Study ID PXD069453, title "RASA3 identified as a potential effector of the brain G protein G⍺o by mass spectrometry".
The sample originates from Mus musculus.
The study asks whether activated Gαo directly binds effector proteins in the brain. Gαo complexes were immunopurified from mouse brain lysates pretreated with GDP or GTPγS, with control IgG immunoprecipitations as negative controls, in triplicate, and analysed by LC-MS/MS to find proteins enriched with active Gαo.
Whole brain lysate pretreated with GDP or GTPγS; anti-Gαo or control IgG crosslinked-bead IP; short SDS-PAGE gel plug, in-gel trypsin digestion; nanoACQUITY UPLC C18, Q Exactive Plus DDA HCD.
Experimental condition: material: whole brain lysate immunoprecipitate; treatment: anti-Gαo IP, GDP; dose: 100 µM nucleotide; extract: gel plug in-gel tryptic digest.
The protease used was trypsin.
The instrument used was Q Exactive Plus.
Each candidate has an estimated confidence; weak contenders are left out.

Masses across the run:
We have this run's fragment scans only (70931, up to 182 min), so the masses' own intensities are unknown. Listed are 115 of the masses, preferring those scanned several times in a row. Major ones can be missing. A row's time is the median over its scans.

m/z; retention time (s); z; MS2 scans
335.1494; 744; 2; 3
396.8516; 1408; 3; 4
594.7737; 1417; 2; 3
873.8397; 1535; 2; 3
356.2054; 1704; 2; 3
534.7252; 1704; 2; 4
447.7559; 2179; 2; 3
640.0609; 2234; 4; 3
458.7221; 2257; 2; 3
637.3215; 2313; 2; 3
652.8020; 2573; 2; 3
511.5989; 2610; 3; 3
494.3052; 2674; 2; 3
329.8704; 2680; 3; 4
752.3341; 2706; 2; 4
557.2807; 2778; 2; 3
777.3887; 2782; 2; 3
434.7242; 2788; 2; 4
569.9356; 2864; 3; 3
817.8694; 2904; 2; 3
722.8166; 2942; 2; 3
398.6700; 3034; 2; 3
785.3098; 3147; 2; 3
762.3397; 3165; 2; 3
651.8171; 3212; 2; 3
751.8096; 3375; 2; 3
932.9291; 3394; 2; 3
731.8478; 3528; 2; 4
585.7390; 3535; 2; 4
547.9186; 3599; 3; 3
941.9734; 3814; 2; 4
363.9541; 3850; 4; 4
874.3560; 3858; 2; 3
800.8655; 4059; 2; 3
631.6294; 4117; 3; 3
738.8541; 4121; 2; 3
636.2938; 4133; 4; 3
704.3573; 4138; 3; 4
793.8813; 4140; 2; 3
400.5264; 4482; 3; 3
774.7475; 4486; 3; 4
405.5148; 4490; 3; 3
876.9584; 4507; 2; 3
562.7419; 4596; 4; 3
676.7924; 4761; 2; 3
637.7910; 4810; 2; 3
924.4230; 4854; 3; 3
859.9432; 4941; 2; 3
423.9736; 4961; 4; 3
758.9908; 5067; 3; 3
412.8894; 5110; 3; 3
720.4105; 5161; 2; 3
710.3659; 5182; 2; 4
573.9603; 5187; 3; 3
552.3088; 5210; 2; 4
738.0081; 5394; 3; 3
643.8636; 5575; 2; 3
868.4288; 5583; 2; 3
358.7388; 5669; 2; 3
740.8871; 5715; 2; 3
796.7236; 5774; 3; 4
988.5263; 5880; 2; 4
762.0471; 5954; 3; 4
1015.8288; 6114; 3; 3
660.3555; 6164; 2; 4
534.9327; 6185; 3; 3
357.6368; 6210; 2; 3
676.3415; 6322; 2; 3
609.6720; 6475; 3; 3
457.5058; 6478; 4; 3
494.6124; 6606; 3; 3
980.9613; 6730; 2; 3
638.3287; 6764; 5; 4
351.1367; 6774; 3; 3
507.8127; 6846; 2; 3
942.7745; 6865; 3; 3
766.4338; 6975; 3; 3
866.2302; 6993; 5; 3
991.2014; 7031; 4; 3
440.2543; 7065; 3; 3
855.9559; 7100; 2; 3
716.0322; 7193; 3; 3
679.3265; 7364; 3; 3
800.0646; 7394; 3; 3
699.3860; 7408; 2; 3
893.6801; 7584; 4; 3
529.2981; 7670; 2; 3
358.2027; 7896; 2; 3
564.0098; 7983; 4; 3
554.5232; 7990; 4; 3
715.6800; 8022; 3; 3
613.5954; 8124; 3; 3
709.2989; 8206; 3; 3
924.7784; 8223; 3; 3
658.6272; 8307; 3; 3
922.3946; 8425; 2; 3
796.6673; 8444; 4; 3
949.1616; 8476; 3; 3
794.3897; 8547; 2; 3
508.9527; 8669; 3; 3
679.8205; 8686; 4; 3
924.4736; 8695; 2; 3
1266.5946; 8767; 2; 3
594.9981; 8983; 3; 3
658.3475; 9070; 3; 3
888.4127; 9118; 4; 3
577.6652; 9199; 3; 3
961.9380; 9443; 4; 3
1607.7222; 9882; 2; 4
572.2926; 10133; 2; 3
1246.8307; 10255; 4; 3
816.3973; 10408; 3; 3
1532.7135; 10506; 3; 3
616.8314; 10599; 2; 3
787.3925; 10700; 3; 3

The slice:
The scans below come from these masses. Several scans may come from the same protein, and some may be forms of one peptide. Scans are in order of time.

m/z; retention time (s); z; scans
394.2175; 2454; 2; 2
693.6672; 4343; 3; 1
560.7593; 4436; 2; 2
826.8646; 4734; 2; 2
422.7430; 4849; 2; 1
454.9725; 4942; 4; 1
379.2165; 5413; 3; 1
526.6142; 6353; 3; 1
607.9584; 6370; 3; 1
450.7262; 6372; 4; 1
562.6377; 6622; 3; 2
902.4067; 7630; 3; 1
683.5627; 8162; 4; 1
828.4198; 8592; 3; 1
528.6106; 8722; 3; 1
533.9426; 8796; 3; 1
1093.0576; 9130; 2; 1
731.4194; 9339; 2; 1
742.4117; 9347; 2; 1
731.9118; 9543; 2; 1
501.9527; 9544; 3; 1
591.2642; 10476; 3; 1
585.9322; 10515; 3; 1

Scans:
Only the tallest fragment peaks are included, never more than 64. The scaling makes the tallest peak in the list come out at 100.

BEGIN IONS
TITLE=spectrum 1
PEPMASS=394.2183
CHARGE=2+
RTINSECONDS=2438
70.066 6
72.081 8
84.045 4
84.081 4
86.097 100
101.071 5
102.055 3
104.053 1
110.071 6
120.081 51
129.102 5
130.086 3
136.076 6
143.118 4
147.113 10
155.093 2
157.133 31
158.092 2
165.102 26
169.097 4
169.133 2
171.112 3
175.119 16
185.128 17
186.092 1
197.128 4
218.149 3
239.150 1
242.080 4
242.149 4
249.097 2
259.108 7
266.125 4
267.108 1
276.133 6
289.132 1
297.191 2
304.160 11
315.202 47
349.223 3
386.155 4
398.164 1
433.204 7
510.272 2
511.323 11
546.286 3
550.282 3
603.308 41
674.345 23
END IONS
ID: LAGIEER 0.98
Protein: Spectrin beta chain, non-erythrocytic 1 (Sptbn1, Q62261)
Labelled peaks: 86.097 -> immonium L/I, 603.308 -> y5, 157.133 -> a2, 674.345 -> y6, 185.128 -> b2, 175.119 -> y1, 304.160 -> y2, 433.204 -> y3, 242.149 -> b3, 143.118 -> internal-GI-CO, 84.045 -> immonium E-H2O, 171.112 -> internal-GI, 546.286 -> y4, 102.055 -> immonium E, 158.092 -> y1-NH3

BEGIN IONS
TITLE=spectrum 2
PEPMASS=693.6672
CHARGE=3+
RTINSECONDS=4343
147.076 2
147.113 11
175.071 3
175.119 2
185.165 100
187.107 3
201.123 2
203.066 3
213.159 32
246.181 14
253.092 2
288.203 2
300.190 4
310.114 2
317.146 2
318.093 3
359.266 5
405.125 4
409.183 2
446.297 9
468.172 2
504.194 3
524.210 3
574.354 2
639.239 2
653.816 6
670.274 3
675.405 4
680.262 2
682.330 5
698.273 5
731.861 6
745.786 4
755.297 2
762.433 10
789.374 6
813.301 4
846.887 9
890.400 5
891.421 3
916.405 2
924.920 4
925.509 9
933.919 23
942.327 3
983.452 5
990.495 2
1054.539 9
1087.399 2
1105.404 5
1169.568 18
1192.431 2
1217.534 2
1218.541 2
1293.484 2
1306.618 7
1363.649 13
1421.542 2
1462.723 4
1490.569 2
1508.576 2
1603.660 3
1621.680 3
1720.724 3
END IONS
ID: IVSSN(+0.98)DVGHDEYSTQSLVK 0.99
Protein: Spectrin beta chain, non-erythrocytic 1 (Sptbn1, Q62261)
Labelled peaks: 185.165 -> a2, 213.159 -> b2, 933.919 -> y17++, 1169.568 -> y10, 246.181 -> y2, 1363.649 -> y12, 147.113 -> y1, 762.433 -> y7, 1054.539 -> y9, 846.887 -> y15++, 446.297 -> y4, 1306.618 -> y11, 653.816 -> y11++, 789.374 -> y14++, 731.861 -> y13++, 682.330 -> y12++, 983.452 -> y18++, 890.400 -> y16++, 359.266 -> y3, 675.405 -> y6, 405.125 -> internal-SSN(+0.98)D, 1462.723 -> y13, 924.920 -> y17-H2O++, 300.190 -> b3, 318.093 -> internal-SN(+0.98)D, 203.066 -> internal-SN(+0.98), 1720.724 -> b16, 187.107 -> internal-VS, 175.071 -> internal-SS, 409.183 -> internal-DVGH, 574.354 -> y5, 147.076 -> internal-SS-CO, 317.146 -> internal-STQ, 201.123 -> internal-SL, 310.114 -> internal-GHD, 253.092 -> internal-HD

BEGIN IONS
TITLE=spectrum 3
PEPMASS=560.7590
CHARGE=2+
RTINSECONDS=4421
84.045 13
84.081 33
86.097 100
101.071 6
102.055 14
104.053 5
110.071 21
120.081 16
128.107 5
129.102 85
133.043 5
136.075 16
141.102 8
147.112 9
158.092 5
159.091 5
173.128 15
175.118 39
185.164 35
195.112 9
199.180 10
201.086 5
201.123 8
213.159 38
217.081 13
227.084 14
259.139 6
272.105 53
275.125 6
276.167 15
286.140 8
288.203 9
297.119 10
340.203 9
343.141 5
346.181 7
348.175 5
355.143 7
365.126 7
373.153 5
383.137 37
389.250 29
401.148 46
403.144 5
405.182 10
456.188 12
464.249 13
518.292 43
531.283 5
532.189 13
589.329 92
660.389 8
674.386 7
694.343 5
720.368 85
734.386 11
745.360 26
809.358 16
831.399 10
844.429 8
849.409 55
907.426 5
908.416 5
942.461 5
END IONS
ID: C(+39.99)KEMAELTR 0.75
Protein: Spectrin beta chain, non-erythrocytic 1 (Sptbn1, Q62261), if the peptide is right
Labelled peaks: 86.097 -> immonium L/I, 589.329 -> y5, 720.368 -> y6, 849.409 -> y7, 272.105 -> b2, 401.148 -> b3, 518.292 -> y4, 175.118 -> y1, 383.137 -> b3-H2O, 84.081 -> immonium K-NH3, 389.250 -> y3, 276.167 -> y2, 102.055 -> immonium E, 84.045 -> immonium E-H2O, 532.189 -> b4, 831.399 -> y7-H2O, 259.139 -> y2-NH3, 104.053 -> immonium M, 158.092 -> y1-NH3, 373.153 -> a3, 201.086 -> internal-AE

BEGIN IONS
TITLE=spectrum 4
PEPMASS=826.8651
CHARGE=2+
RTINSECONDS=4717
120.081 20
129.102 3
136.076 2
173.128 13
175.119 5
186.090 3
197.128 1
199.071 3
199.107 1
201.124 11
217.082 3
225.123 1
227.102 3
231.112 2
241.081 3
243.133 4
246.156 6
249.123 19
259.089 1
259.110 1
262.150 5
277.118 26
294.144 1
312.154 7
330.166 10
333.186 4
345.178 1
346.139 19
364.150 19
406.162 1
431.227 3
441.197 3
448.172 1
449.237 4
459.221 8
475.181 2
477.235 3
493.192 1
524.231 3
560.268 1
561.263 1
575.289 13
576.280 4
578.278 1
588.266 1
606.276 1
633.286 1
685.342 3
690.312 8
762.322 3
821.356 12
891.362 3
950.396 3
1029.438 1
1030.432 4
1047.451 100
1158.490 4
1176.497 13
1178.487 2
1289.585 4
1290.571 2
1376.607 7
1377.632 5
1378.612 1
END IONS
ID: FESLEPEMN(+0.98)NQASR 0.85; else FESLEPEMNNQ(+0.98)ASR 0.05; else FESLEPEMNN(+0.98)QASR 0.05
Protein: Spectrin beta chain, non-erythrocytic 1 (Sptbn1, Q62261)
Labelled peaks, taking the likeliest candidate: 1047.451 -> y9, 277.118 -> b2, 120.081 -> immonium F, 249.123 -> a2, 364.150 -> b3, 346.139 -> b3-H2O, 173.128 -> internal-SL-CO, 1176.497 -> y10, 575.289 -> y5, 821.356 -> y7, 201.124 -> internal-SL, 330.166 -> internal-ESL, 459.221 -> b4-H2O, 690.312 -> y6, 312.154 -> internal-ESL-H2O, 1376.607 -> y12, 175.119 -> y1, 262.150 -> y2, 333.186 -> y3, 1030.432 -> y9-NH3, 1158.490 -> y10-H2O, 243.133 -> internal-LE, 1289.585 -> y11, 449.237 -> a4, 199.071 -> internal-ES-H2O, 227.102 -> internal-EP, 477.235 -> b4, 524.231 -> y9++, 217.082 -> internal-ES, 950.396 -> y8, 225.123 -> internal-LE-H2O, 259.110 -> b2-H2O, 1029.438 -> y9-H2O, 606.276 -> b5, 199.107 -> internal-EP-CO, 578.278 -> a5, 588.266 -> b5-H2O

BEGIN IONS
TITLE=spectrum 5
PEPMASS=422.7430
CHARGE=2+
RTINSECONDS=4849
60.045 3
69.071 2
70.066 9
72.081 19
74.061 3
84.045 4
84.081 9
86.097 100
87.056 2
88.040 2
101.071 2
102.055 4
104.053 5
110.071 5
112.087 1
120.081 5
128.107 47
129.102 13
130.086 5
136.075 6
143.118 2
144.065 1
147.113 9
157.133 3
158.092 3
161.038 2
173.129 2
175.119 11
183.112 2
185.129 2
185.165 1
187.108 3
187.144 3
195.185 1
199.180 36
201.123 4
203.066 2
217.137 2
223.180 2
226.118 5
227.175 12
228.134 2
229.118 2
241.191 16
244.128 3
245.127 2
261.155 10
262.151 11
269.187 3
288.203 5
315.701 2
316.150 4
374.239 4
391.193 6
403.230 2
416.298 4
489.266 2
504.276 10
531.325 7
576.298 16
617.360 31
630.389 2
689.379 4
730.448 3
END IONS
ID: (+42.01)-LISDINK 0.75
Protein: Spectrin beta chain, non-erythrocytic 1 (Sptbn1, Q62261) (or a close relative), if the peptide is right
Labelled peaks: 86.097 -> immonium L/I, 128.107 -> a1, 241.191 -> a2, 576.298 -> y5, 129.102 -> y1-H2O, 261.155 -> y2, 147.113 -> y1, 84.081 -> immonium K-NH3, 130.086 -> y1-NH3, 374.239 -> y3, 316.150 -> internal-ISD, 201.123 -> internal-IS, 689.379 -> y6, 244.128 -> y2-NH3, 60.045 -> immonium S, 269.187 -> b2, 173.129 -> internal-IS-CO, 228.134 -> internal-IN, 229.118 -> internal-DI, 88.040 -> immonium D, 87.056 -> immonium N, 183.112 -> internal-IS-H2O, 203.066 -> internal-SD, 489.266 -> y4

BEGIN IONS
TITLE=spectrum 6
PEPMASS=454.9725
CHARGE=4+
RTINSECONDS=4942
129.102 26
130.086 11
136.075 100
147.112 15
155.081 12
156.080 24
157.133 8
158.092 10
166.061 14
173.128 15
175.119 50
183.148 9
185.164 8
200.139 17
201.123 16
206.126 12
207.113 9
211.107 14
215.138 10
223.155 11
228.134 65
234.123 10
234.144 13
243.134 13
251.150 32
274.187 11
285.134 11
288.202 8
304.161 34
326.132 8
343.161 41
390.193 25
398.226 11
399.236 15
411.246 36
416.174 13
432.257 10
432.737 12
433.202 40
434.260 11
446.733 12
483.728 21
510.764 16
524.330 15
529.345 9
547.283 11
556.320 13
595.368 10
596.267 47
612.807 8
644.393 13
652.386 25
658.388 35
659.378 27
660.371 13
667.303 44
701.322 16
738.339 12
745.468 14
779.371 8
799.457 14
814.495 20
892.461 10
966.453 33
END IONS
ID: (+42.01)-KHEAIETDIAAYEER 0.30
Protein: Spectrin beta chain, non-erythrocytic 1 (Sptbn1, Q62261), if the peptide is right
Labelled peaks: 136.075 -> immonium Y, 175.119 -> y1, 596.267 -> y4, 667.303 -> y5, 433.202 -> y3, 304.161 -> y2, 966.453 -> b8, 483.728 -> b8++, 416.174 -> y3-NH3, 738.339 -> y6, 158.092 -> y1-NH3

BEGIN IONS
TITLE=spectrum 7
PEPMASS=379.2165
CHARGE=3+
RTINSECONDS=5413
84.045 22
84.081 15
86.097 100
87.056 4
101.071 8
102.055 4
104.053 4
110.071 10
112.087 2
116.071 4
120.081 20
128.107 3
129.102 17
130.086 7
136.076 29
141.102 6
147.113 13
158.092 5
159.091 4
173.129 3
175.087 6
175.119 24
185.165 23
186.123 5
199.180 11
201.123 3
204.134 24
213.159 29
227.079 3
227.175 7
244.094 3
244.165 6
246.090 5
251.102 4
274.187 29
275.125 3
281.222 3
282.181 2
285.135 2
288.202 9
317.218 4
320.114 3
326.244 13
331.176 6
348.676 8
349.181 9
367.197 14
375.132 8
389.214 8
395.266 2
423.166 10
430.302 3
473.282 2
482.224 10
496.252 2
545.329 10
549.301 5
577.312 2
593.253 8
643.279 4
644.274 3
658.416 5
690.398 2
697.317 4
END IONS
ID: VLLLSQDYGK 0.99
Protein: Spectrin beta chain, non-erythrocytic 1 (Sptbn1, Q62261)
Labelled peaks: 86.097 -> immonium L/I, 213.159 -> b2, 136.076 -> immonium Y, 204.134 -> y2, 185.165 -> a2, 84.045 -> immonium Q-NH3, 129.102 -> y1-H2O, 84.081 -> immonium K-NH3, 367.197 -> y3, 326.244 -> b3, 147.113 -> y1, 199.180 -> internal-LL-CO, 482.224 -> y4, 593.253 -> y5-NH3, 101.071 -> immonium Q, 227.175 -> internal-LL, 130.086 -> y1-NH3, 186.123 -> y2-H2O, 697.317 -> y6, 173.129 -> internal-LS-CO, 244.094 -> internal-QD, 201.123 -> internal-LS

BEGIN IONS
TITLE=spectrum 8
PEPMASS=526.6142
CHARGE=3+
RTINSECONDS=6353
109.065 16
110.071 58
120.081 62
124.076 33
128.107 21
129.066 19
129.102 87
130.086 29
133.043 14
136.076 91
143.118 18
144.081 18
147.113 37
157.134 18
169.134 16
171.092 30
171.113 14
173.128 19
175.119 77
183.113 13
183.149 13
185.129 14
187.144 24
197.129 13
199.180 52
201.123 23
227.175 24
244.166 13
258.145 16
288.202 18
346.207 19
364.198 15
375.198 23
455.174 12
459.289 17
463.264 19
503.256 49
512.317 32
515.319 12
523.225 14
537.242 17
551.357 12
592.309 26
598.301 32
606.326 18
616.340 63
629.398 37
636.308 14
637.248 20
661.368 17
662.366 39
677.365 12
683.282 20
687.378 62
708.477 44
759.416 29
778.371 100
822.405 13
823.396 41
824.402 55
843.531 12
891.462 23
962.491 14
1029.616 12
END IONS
ID: (+42.01)-HALVEADIAIQAER 0.75
Protein: Spectrin beta chain, non-erythrocytic 1 (Sptbn1, Q62261), if the peptide is right
Labelled peaks: 778.371 -> b7, 175.119 -> y1, 616.340 -> y5, 687.378 -> y6, 110.071 -> immonium H, 503.256 -> y4, 592.309 -> b5, 891.462 -> b8, 375.198 -> y3, 463.264 -> b4, 364.198 -> b3, 962.491 -> b9

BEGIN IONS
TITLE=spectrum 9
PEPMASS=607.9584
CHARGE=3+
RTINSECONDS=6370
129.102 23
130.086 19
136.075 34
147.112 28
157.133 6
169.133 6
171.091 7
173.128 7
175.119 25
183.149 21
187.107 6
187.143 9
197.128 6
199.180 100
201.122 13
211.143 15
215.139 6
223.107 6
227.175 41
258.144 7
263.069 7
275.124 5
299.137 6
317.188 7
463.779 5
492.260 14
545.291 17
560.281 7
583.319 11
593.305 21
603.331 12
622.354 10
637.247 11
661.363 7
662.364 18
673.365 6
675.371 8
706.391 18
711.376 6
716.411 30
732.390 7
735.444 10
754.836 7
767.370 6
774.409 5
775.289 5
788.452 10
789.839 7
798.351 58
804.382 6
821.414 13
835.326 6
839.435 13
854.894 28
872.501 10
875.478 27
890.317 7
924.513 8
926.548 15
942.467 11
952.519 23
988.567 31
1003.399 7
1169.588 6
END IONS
ID: ILSSDDYGKDLTSVMR plus a sodium ion in place of a proton (+21.982 Da), site not determined 0.90
Protein: Spectrin beta chain, non-erythrocytic 1 (Sptbn1, Q62261)
Labelled peaks: 199.180 -> a2, 798.351 -> y14++, 227.175 -> b2, 136.075 -> immonium Y, 854.894 -> y15++, 175.119 -> y1, 593.305 -> y5, 706.391 -> y6, 492.260 -> y4, 201.122 -> internal-LS, 821.414 -> y7, 187.143 -> internal-LT-CO, 173.128 -> internal-LS-CO, 754.836 -> y13++, 789.839 -> y14-NH3++, 215.139 -> internal-LT, 1169.588 -> y10, 197.128 -> internal-LT-H2O, 187.107 -> internal-SV

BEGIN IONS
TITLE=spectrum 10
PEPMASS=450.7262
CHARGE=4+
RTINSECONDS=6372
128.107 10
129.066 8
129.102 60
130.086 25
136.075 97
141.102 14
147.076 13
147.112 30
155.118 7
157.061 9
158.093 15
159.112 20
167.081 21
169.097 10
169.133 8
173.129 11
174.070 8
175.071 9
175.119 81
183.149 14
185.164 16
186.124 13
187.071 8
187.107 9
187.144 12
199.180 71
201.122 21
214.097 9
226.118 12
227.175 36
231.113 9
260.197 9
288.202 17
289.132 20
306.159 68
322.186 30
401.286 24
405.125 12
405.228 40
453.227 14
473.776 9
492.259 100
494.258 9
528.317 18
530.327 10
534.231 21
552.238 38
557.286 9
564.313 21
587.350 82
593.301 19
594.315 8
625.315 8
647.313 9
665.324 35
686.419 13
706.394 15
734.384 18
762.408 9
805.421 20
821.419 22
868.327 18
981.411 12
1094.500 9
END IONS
Compared with scan 9, the neutral mass is about 21.98 Da lighter. Recurring here: that scan's b2, y1, y4, y5, y6 and y7.
ID: ILSSDDYGKDLTSVMR 0.99
Protein: Spectrin beta chain, non-erythrocytic 1 (Sptbn1, Q62261)
Labelled peaks: 492.259 -> y4, 136.075 -> immonium Y, 175.119 -> y1, 199.180 -> a2, 306.159 -> y2, 405.228 -> y3, 227.175 -> b2, 821.419 -> y7, 201.122 -> internal-LS, 289.132 -> y2-NH3, 159.112 -> internal-SV-CO, 593.301 -> y5, 706.394 -> y6, 158.093 -> y1-NH3, 186.124 -> internal-GK, 147.076 -> internal-SS-CO, 405.125 -> internal-SSDD, 173.129 -> internal-LS-CO, 169.097 -> internal-SV-H2O, 187.107 -> internal-SV, 1094.500 -> b10, 175.071 -> internal-SS, 157.061 -> internal-SS-H2O

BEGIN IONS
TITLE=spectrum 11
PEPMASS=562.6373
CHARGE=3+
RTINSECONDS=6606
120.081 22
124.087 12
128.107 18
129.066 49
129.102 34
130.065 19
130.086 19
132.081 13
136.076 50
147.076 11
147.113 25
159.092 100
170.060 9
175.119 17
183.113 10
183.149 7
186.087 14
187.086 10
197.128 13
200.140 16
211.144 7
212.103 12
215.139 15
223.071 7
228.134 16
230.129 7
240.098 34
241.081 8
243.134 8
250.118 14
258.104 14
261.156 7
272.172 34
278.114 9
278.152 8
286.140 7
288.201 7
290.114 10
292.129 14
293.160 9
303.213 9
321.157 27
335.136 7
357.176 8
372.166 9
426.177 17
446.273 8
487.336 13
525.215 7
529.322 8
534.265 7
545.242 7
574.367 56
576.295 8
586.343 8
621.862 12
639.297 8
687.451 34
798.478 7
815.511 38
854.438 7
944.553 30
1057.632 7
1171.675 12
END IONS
ID: EQWANLEQLSAIRK 0.99
Protein: Spectrin beta chain, non-erythrocytic 1 (Sptbn1, Q62261)
Labelled peaks: 159.092 -> immonium W, 574.367 -> y5, 815.511 -> y7, 129.102 -> y1-H2O, 240.098 -> b2-H2O, 687.451 -> y6, 944.553 -> y8, 147.113 -> y1, 130.086 -> y1-NH3, 426.177 -> b3-H2O, 200.140 -> y3-NH3++, 228.134 -> internal-NL, 215.139 -> internal-LE-CO, 186.087 -> internal-AN, 487.336 -> y4, 621.862 -> y11++, 1171.675 -> y10, 372.166 -> internal-WAN, 303.213 -> y2, 357.176 -> internal-NLE, 241.081 -> b2-NH3, 586.343 -> y10++, 243.134 -> internal-LE, 529.322 -> y9++, 1057.632 -> y9, 798.478 -> y7-NH3

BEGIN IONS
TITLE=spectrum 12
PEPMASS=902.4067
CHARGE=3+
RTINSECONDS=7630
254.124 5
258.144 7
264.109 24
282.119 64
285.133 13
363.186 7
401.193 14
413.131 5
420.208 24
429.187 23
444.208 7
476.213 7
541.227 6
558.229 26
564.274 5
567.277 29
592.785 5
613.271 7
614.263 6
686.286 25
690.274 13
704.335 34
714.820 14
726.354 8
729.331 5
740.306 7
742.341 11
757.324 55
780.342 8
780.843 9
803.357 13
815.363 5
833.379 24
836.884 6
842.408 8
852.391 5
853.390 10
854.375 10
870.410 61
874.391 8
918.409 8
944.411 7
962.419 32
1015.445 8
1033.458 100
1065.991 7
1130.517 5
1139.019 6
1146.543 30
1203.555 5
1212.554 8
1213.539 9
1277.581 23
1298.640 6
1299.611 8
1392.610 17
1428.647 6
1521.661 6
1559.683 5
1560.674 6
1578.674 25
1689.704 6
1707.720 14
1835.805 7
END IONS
ID: SGHFEQAIKEGEDMIAEEHFGSEK 0.99
Protein: Spectrin beta chain, non-erythrocytic 1 (Sptbn1, Q62261)
Labelled peaks: 1033.458 -> y9, 282.119 -> b3, 870.410 -> b8, 757.324 -> b7, 704.335 -> y6, 962.419 -> y8, 1146.543 -> y10, 567.277 -> y5, 558.229 -> b5, 686.286 -> b6, 1578.674 -> y14, 833.379 -> y7, 264.109 -> b3-H2O, 420.208 -> y4, 429.187 -> b4, 1277.581 -> y11, 1392.610 -> y12, 1707.720 -> y15, 401.193 -> a4, 714.820 -> b13++, 285.133 -> internal-HF, 853.390 -> b8-NH3, 780.843 -> b14++ 13C, 1212.554 -> y21++, 1015.445 -> y9-H2O, 842.408 -> a8, 918.409 -> y16++, 780.342 -> b14++, 444.208 -> internal-KEGE, 363.186 -> y3, 740.306 -> b7-NH3, 476.213 -> internal-FEQA, 1835.805 -> y16, 944.411 -> y8-H2O, 258.144 -> y2-H2O, 1065.991 -> y19-NH3++, 1139.019 -> y20++, 1560.674 -> y14-H2O, 1521.661 -> y13, 1689.704 -> y15-H2O, 1428.647 -> b13, 836.884 -> b15++, 729.331 -> a7, 815.363 -> y7-H2O, 1559.683 -> b14, 852.391 -> b8-H2O, 564.274 -> b10++, 1130.517 -> y20-NH3++, 254.124 -> a3, 592.785 -> b11++, 1203.555 -> y21-H2O++

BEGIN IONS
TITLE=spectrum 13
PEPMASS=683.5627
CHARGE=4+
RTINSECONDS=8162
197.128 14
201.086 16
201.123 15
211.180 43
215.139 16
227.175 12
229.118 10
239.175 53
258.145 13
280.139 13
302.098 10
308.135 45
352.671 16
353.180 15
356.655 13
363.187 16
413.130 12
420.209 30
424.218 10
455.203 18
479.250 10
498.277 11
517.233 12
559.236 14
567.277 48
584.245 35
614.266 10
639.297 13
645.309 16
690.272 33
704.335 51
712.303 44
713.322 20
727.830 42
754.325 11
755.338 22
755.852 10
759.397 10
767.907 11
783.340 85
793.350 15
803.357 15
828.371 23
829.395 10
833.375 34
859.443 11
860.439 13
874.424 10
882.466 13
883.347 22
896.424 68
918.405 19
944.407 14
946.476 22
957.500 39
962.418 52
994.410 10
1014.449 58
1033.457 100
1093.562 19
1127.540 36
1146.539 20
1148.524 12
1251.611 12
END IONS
Compared with scan 12, the neutral mass is about 26.02 Da heavier. The peaks in common include that scan's y4, y5, y6, y7, y8, y9, y10 and y16++. Moved by the same mass: that scan's b3 to 308.135, b4 to 455.203, b5 to 584.245, b6 to 712.303, b7 to 783.340.
ID: (+26.02)-SGHFEQAIKEGEDMIAEEHFGSEK 0.85
Protein: Spectrin beta chain, non-erythrocytic 1 (Sptbn1, Q62261)
Labelled peaks: 1033.457 -> y9, 783.340 -> b7, 896.424 -> b8, 1014.449 -> b18++, 962.418 -> y8, 704.335 -> y6, 567.277 -> y5, 308.135 -> b3, 712.303 -> b6, 727.830 -> b13++, 584.245 -> b5, 833.375 -> y7, 420.209 -> y4, 1146.539 -> y10, 918.405 -> y16++, 455.203 -> b4, 363.187 -> y3, 352.671 -> y6++, 201.086 -> internal-AE, 793.350 -> b14++, 944.407 -> y8-H2O, 258.145 -> y2-H2O, 280.139 -> a3, 639.297 -> y11++, 356.655 -> b6++, 517.233 -> y9++, 302.098 -> internal-GED

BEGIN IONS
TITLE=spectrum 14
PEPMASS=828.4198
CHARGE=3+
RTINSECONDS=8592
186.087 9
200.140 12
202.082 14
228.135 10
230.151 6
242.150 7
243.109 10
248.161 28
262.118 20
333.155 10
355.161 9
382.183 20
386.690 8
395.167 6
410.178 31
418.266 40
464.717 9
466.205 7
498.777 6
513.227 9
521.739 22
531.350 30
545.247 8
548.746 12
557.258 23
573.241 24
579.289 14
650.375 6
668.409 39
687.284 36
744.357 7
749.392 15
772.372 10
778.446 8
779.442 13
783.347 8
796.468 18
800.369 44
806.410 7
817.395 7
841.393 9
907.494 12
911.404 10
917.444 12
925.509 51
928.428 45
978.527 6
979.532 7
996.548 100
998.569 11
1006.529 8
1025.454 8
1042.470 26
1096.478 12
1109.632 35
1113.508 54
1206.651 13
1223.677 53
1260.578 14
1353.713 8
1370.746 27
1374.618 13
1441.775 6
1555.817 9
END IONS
ID: SNAHYNLQNAFNLAEQHLGLTK 0.99
Protein: Spectrin beta chain, non-erythrocytic 1 (Sptbn1, Q62261)
Labelled peaks: 996.548 -> y9, 1113.508 -> b10, 1223.677 -> y11, 925.509 -> y8, 928.428 -> b8, 800.369 -> b7, 418.266 -> y4, 668.409 -> y6, 687.284 -> b6, 1109.632 -> y10, 410.178 -> b4, 531.350 -> y5, 248.161 -> y2, 1370.746 -> y12, 1042.470 -> b9, 573.241 -> b5, 557.258 -> b10++, 521.739 -> b9++, 382.183 -> a4, 262.118 -> internal-FN, 796.468 -> y7, 202.082 -> b2, 1260.578 -> b11, 779.442 -> y7-NH3, 1206.651 -> y11-NH3, 1374.618 -> b12, 1096.478 -> b10-NH3, 907.494 -> y8-H2O, 200.140 -> internal-NL-CO, 548.746 -> b10-NH3++, 243.109 -> internal-QN, 772.372 -> a7, 228.135 -> internal-NL, 333.155 -> internal-NAF, 911.404 -> b8-NH3, 513.227 -> b9-NH3++, 1555.817 -> y14, 464.717 -> b8++, 186.087 -> internal-NA, 783.347 -> b7-NH3, 1353.713 -> y12-NH3, 545.247 -> a5, 466.205 -> internal-AEQH, 242.150 -> internal-LQ, 744.357 -> b13++, 498.777 -> y9++, 1441.775 -> y13, 230.151 -> y2-H2O, 395.167 -> internal-EQH

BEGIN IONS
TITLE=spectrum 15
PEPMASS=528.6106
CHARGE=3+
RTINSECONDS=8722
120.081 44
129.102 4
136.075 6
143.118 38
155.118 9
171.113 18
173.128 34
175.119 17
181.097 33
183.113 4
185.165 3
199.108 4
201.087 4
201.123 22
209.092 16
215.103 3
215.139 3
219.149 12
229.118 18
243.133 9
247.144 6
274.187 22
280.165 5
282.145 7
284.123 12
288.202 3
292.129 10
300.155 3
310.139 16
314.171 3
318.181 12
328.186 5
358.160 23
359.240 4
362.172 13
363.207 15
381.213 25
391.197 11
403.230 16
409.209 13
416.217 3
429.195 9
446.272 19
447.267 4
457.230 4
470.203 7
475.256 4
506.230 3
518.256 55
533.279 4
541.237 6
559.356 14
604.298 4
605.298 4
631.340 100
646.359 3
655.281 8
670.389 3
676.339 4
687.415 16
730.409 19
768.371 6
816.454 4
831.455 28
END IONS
ID: (+26.02)-EQWANLEQLSAIR 0.40
Protein: Spectrin beta chain, non-erythrocytic 1 (Sptbn1, Q62261), if the peptide is right
Labelled peaks: 446.272 -> y4, 175.119 -> y1, 687.415 -> y6, 559.356 -> y5, 284.123 -> b2, 655.281 -> b5, 470.203 -> b3, 768.371 -> b6, 541.237 -> b4, 359.240 -> y3, 816.454 -> y7, 670.389 -> y6-NH3, 288.202 -> y2

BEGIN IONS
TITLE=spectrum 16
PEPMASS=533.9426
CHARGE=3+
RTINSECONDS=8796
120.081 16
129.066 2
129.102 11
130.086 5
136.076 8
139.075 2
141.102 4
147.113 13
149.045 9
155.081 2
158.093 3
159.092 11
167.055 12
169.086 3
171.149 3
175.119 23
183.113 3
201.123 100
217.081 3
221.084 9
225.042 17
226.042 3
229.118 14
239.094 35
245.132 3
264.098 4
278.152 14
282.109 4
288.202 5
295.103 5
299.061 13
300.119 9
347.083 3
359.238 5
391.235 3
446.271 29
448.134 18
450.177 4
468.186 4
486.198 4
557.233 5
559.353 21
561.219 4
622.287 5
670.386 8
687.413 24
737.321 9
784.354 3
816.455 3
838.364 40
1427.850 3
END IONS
ID: (+42.01)-EQWANLEQLSAIR 0.85
Protein: Spectrin beta chain, non-erythrocytic 1 (Sptbn1, Q62261)
Labelled peaks: 446.271 -> y4, 687.413 -> y6, 175.119 -> y1, 559.353 -> y5, 159.092 -> immonium W, 300.119 -> b2, 670.386 -> y6-NH3, 288.202 -> y2, 557.233 -> b4, 359.238 -> y3, 282.109 -> b2-H2O, 486.198 -> b3, 468.186 -> b3-H2O, 158.093 -> y1-NH3, 784.354 -> b6, 816.455 -> y7

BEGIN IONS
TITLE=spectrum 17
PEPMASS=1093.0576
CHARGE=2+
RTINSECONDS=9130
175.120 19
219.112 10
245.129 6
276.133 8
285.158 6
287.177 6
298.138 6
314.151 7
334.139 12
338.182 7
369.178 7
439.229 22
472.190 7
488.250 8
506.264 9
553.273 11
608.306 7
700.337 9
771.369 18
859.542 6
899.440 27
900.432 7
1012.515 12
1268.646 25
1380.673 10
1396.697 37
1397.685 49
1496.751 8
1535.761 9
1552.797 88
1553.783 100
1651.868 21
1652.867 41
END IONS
ID: FAN(+0.98)SLVGVQQQLQAFNTYR 0.95
Protein: Spectrin beta chain, non-erythrocytic 1 (Sptbn1, Q62261)
Labelled peaks: 1552.797 -> y13, 1397.685 -> b13-NH3, 1652.867 -> y14 13C, 1396.697 -> y11, 899.440 -> y7, 1268.646 -> y10, 439.229 -> y3, 1651.868 -> y14, 175.120 -> y1, 771.369 -> y6, 1012.515 -> y8, 334.139 -> b3, 553.273 -> y4, 219.112 -> b2, 1535.761 -> y13-NH3, 700.337 -> y5, 900.432 -> b9-NH3, 338.182 -> y2, 285.158 -> internal-GVQ

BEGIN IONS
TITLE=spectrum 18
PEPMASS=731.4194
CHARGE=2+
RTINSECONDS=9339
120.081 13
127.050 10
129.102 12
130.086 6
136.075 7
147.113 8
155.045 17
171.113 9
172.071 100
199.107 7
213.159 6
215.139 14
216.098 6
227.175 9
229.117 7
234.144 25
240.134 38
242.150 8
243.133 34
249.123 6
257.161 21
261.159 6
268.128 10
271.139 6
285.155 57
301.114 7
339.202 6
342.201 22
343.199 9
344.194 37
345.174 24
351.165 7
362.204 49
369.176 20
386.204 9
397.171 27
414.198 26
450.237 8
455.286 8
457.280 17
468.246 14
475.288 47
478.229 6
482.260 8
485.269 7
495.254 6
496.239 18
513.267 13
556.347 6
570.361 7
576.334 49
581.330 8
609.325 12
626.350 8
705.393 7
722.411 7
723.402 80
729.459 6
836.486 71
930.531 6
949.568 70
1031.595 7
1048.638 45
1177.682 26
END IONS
ID: GNLEVLLFTIQSK 0.99
Protein: Spectrin beta chain, non-erythrocytic 1 (Sptbn1, Q62261)
Labelled peaks: 172.071 -> b2, 723.402 -> y6, 836.486 -> y7, 949.568 -> y8, 285.155 -> b3, 362.204 -> y3, 576.334 -> y5, 475.288 -> y4, 1048.638 -> y9, 344.194 -> y3-H2O, 243.133 -> internal-LE, 397.171 -> b4-NH3, 1177.682 -> y10, 414.198 -> b4, 234.144 -> y2, 345.174 -> y3-NH3, 342.201 -> internal-LEV, 257.161 -> a3, 496.239 -> b5-NH3, 457.280 -> y4-H2O, 155.045 -> b2-NH3, 215.139 -> internal-TI, 513.267 -> b5, 120.081 -> immonium F, 129.102 -> y1-H2O, 609.325 -> b6-NH3, 268.128 -> b3-NH3, 386.204 -> a4, 343.199 -> internal-TIQ, 227.175 -> internal-LL, 147.113 -> y1, 626.350 -> b6, 242.150 -> internal-IQ, 455.286 -> internal-LEVL, 485.269 -> a5, 722.411 -> prec-H2O++, 229.117 -> internal-EV, 705.393 -> y6-H2O, 213.159 -> internal-VL, 249.123 -> internal-FT, 495.254 -> b5-H2O, 130.086 -> y1-NH3, 216.098 -> internal-QS, 261.159 -> internal-LF

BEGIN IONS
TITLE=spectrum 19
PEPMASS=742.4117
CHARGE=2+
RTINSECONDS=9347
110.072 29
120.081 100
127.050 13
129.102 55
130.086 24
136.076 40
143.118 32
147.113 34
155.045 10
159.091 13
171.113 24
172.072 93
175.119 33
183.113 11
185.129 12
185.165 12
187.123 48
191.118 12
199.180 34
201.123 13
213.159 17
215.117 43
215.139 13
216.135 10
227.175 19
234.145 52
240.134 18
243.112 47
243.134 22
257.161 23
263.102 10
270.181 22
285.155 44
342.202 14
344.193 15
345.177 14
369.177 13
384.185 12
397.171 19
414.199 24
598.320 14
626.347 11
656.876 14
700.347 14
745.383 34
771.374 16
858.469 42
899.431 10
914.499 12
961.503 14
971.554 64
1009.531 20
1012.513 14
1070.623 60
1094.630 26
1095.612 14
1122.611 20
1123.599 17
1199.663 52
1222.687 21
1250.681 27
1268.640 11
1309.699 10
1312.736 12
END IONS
ID: no confident match

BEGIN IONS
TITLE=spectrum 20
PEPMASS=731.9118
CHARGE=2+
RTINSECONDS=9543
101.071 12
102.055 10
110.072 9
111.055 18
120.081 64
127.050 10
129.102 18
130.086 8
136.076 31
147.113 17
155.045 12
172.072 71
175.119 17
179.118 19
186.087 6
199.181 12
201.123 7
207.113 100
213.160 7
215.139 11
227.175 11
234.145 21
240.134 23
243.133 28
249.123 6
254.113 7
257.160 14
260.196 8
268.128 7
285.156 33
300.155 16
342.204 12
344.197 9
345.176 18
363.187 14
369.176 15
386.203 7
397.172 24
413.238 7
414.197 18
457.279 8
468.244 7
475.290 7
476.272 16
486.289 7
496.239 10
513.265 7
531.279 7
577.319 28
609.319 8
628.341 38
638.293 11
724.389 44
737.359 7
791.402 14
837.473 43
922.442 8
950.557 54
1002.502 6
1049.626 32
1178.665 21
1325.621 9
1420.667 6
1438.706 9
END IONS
Compared with scan 18, the neutral mass is about 0.98 Da heavier. The peaks in common include scan 18's b2, b3, b4, b5, y1 and y2. Shifted by that mass: that scan's y3 to 363.187, y4 to 476.272, y5 to 577.319, y6 to 724.389, y7 to 837.473.
ID: GNLEVLLFTIQ(+0.98)SK 0.99
Protein: Spectrin beta chain, non-erythrocytic 1 (Sptbn1, Q62261)
Labelled peaks: 172.072 -> b2, 120.081 -> immonium F, 950.557 -> y8, 724.389 -> y6, 837.473 -> y7, 285.156 -> b3, 1049.626 -> y9, 243.133 -> internal-LE, 577.319 -> y5, 397.172 -> b4-NH3, 234.145 -> y2, 1178.665 -> y10, 345.176 -> y3-H2O, 129.102 -> y1-H2O, 414.197 -> b4, 147.113 -> y1, 476.272 -> y4, 257.160 -> a3, 363.187 -> y3, 342.204 -> internal-LEV, 199.181 -> internal-LL-CO, 155.045 -> b2-NH3, 227.175 -> internal-LL, 215.139 -> internal-TI, 496.239 -> b5-NH3, 102.055 -> immonium E, 130.086 -> y1-NH3, 609.319 -> b6-NH3, 475.290 -> internal-LLFT, 513.265 -> b5, 268.128 -> b3-NH3, 213.160 -> internal-VL, 386.203 -> a4, 249.123 -> internal-FT

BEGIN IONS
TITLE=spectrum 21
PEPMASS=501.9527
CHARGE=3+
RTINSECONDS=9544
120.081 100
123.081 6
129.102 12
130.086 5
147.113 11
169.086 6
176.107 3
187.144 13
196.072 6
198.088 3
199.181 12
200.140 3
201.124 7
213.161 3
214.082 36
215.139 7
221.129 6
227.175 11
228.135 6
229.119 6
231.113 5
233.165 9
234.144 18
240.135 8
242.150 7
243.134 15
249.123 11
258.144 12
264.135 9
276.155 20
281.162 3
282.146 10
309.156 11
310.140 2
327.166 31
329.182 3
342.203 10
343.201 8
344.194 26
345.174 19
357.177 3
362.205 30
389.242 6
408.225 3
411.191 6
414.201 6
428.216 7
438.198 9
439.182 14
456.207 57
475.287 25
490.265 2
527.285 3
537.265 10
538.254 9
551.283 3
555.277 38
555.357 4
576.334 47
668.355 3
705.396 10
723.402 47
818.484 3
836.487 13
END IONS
Relative to scan 18, this peptide measures about 42.01 Da heavier. Shared peaks include that scan's y1, y2, y3, y4, y5, y6 and y7. Shifted by that mass: scan 18's b2 to 214.082, b3 to 327.166, b4 to 456.207, b5 to 555.277, b6 to 668.355.
ID: (+42.01)-GNLEVLLFTIQSK 0.80
Protein: Spectrin beta chain, non-erythrocytic 1 (Sptbn1, Q62261), if the peptide is right
Labelled peaks: 120.081 -> immonium F, 456.207 -> b4, 723.402 -> y6, 576.334 -> y5, 555.277 -> b5, 214.082 -> b2, 327.166 -> b3, 362.205 -> y3, 344.194 -> y3-H2O, 475.287 -> y4, 345.174 -> y3-NH3, 234.144 -> y2, 243.134 -> internal-LE, 439.182 -> b4-NH3, 836.487 -> y7, 187.144 -> internal-TI-CO, 199.181 -> internal-LL-CO, 129.102 -> y1-H2O, 147.113 -> y1, 309.156 -> b3-H2O, 227.175 -> internal-LL, 249.123 -> internal-FT, 537.265 -> b5-H2O, 705.396 -> y6-H2O, 342.203 -> internal-LEV, 538.254 -> b5-NH3, 438.198 -> b4-H2O, 428.216 -> a4, 201.124 -> internal-EV-CO, 215.139 -> internal-TI, 242.150 -> internal-IQ, 196.072 -> b2-H2O, 229.119 -> internal-EV, 221.129 -> internal-FT-CO, 228.135 -> internal-NL, 231.113 -> internal-FT-H2O, 130.086 -> y1-NH3, 200.140 -> internal-NL-CO, 527.285 -> a5, 357.177 -> internal-NLE, 668.355 -> b6, 329.182 -> internal-IQS, 213.161 -> internal-VL, 310.140 -> b3-NH3, 490.265 -> internal-FTIQ

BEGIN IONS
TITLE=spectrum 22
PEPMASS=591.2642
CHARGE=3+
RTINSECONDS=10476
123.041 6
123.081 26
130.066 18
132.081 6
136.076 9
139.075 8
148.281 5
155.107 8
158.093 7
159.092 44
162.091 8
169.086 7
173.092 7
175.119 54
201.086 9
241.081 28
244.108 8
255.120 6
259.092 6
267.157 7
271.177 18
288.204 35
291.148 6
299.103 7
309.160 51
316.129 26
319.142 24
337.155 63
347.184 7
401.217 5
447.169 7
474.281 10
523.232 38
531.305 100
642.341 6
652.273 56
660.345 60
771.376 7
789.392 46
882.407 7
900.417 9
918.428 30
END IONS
ID: (+42.01)-FFWEMAEEEGWIR 0.90
Protein: Spectrin beta chain, non-erythrocytic 1 (Sptbn1, Q62261)
Labelled peaks: 531.305 -> y4, 337.155 -> b2, 660.345 -> y5, 652.273 -> b4, 175.119 -> y1, 309.160 -> a2, 789.392 -> y6, 159.092 -> immonium W, 523.232 -> b3, 288.204 -> y2, 918.428 -> y7, 241.081 -> internal-EE-H2O, 316.129 -> internal-WE, 319.142 -> b2-H2O, 271.177 -> y2-NH3, 474.281 -> y3, 900.417 -> y7-H2O, 201.086 -> internal-AE, 244.108 -> internal-GW, 162.091 -> a1, 771.376 -> y6-H2O, 447.169 -> internal-WEM, 158.093 -> y1-NH3, 173.092 -> internal-AE-CO, 642.341 -> y5-H2O, 259.092 -> internal-EE

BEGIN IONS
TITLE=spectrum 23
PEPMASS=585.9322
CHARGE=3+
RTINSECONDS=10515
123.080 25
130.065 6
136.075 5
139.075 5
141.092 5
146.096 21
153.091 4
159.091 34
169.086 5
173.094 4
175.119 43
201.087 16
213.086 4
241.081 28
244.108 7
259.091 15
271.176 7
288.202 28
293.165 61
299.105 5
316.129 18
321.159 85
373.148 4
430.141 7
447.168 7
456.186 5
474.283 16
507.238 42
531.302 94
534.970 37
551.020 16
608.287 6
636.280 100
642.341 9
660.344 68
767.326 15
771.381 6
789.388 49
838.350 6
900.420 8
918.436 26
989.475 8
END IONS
Relative to scan 22, this peptide measures about 16.00 Da lighter. The peaks in common include scan 22's y1, y2, y3, y4, y5, y6 and y7. Shifted by that mass: scan 22's b2 to 321.159, b3 to 507.238, b4 to 636.280.
ID: (+26.02)-FFWEMAEEEGWIR 0.90
Protein: Spectrin beta chain, non-erythrocytic 1 (Sptbn1, Q62261)
Labelled peaks: 636.280 -> b4, 531.302 -> y4, 321.159 -> b2, 660.344 -> y5, 293.165 -> a2, 789.388 -> y6, 175.119 -> y1, 507.238 -> b3, 159.091 -> immonium W, 288.202 -> y2, 241.081 -> internal-EE-H2O, 918.436 -> y7, 146.096 -> a1, 316.129 -> internal-WE, 201.087 -> internal-AE, 474.283 -> y3, 259.091 -> internal-EE, 767.326 -> b5, 642.341 -> y5-H2O, 900.420 -> y7-H2O, 989.475 -> y8, 447.168 -> internal-WEM, 271.176 -> y2-NH3, 244.108 -> internal-GW, 608.287 -> a4, 771.381 -> y6-H2O, 838.350 -> b6, 373.148 -> internal-EGW

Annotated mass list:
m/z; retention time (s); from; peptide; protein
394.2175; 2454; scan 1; LAGIEER; Sptbn1
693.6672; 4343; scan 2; IVSSN(+0.98)DVGHDEYSTQSLVK; Sptbn1
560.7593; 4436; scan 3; C(+39.99)KEMAELTR (uncertain); Sptbn1, if the peptide is right
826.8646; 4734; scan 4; FESLEPEMN(+0.98)NQASR (site uncertain); Sptbn1
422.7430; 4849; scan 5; (+42.01)-LISDINK (uncertain); Sptbn1 (or a close relative), if the peptide is right
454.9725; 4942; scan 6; (+42.01)-KHEAIETDIAAYEER (only a guess); Sptbn1, if the peptide is right
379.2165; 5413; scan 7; VLLLSQDYGK; Sptbn1
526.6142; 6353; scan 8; (+42.01)-HALVEADIAIQAER (uncertain); Sptbn1, if the peptide is right
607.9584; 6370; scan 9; ILSSDDYGKDLTSVMR with a sodium ion in place of a proton (+21.982 Da) (unlocalised); Sptbn1
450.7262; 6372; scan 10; ILSSDDYGKDLTSVMR; Sptbn1
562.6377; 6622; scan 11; EQWANLEQLSAIRK; Sptbn1
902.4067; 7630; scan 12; SGHFEQAIKEGEDMIAEEHFGSEK; Sptbn1
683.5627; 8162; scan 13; (+26.02)-SGHFEQAIKEGEDMIAEEHFGSEK; Sptbn1
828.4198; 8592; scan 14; SNAHYNLQNAFNLAEQHLGLTK; Sptbn1
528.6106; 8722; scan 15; (+26.02)-EQWANLEQLSAIR (only a guess); Sptbn1, if the peptide is right
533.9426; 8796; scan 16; (+42.01)-EQWANLEQLSAIR; Sptbn1
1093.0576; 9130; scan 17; FAN(+0.98)SLVGVQQQLQAFNTYR; Sptbn1
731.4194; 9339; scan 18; GNLEVLLFTIQSK; Sptbn1
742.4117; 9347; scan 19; unassigned; -
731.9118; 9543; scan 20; GNLEVLLFTIQ(+0.98)SK; Sptbn1
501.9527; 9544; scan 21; (+42.01)-GNLEVLLFTIQSK (uncertain); Sptbn1, if the peptide is right
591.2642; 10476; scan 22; (+42.01)-FFWEMAEEEGWIR; Sptbn1
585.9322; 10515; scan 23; (+26.02)-FFWEMAEEEGWIR; Sptbn1

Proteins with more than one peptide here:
- Scans 1, 2, 4, 7, 9, 10, 11, 12, 13, 14, 16, 17, 18, 20, 22 and 23: 12 peptides of Spectrin beta chain, non-erythrocytic 1 (Sptbn1, Q62261). These scans cover residues 228-249, 330-348, 360-372, 549-558, 643-655, 660-675, 691-714, 724-737, 766-784, 824-830 and 891-904 of its 2363 residues. Scans 3, 5, 6, 8, 15 and 21 may belong here too.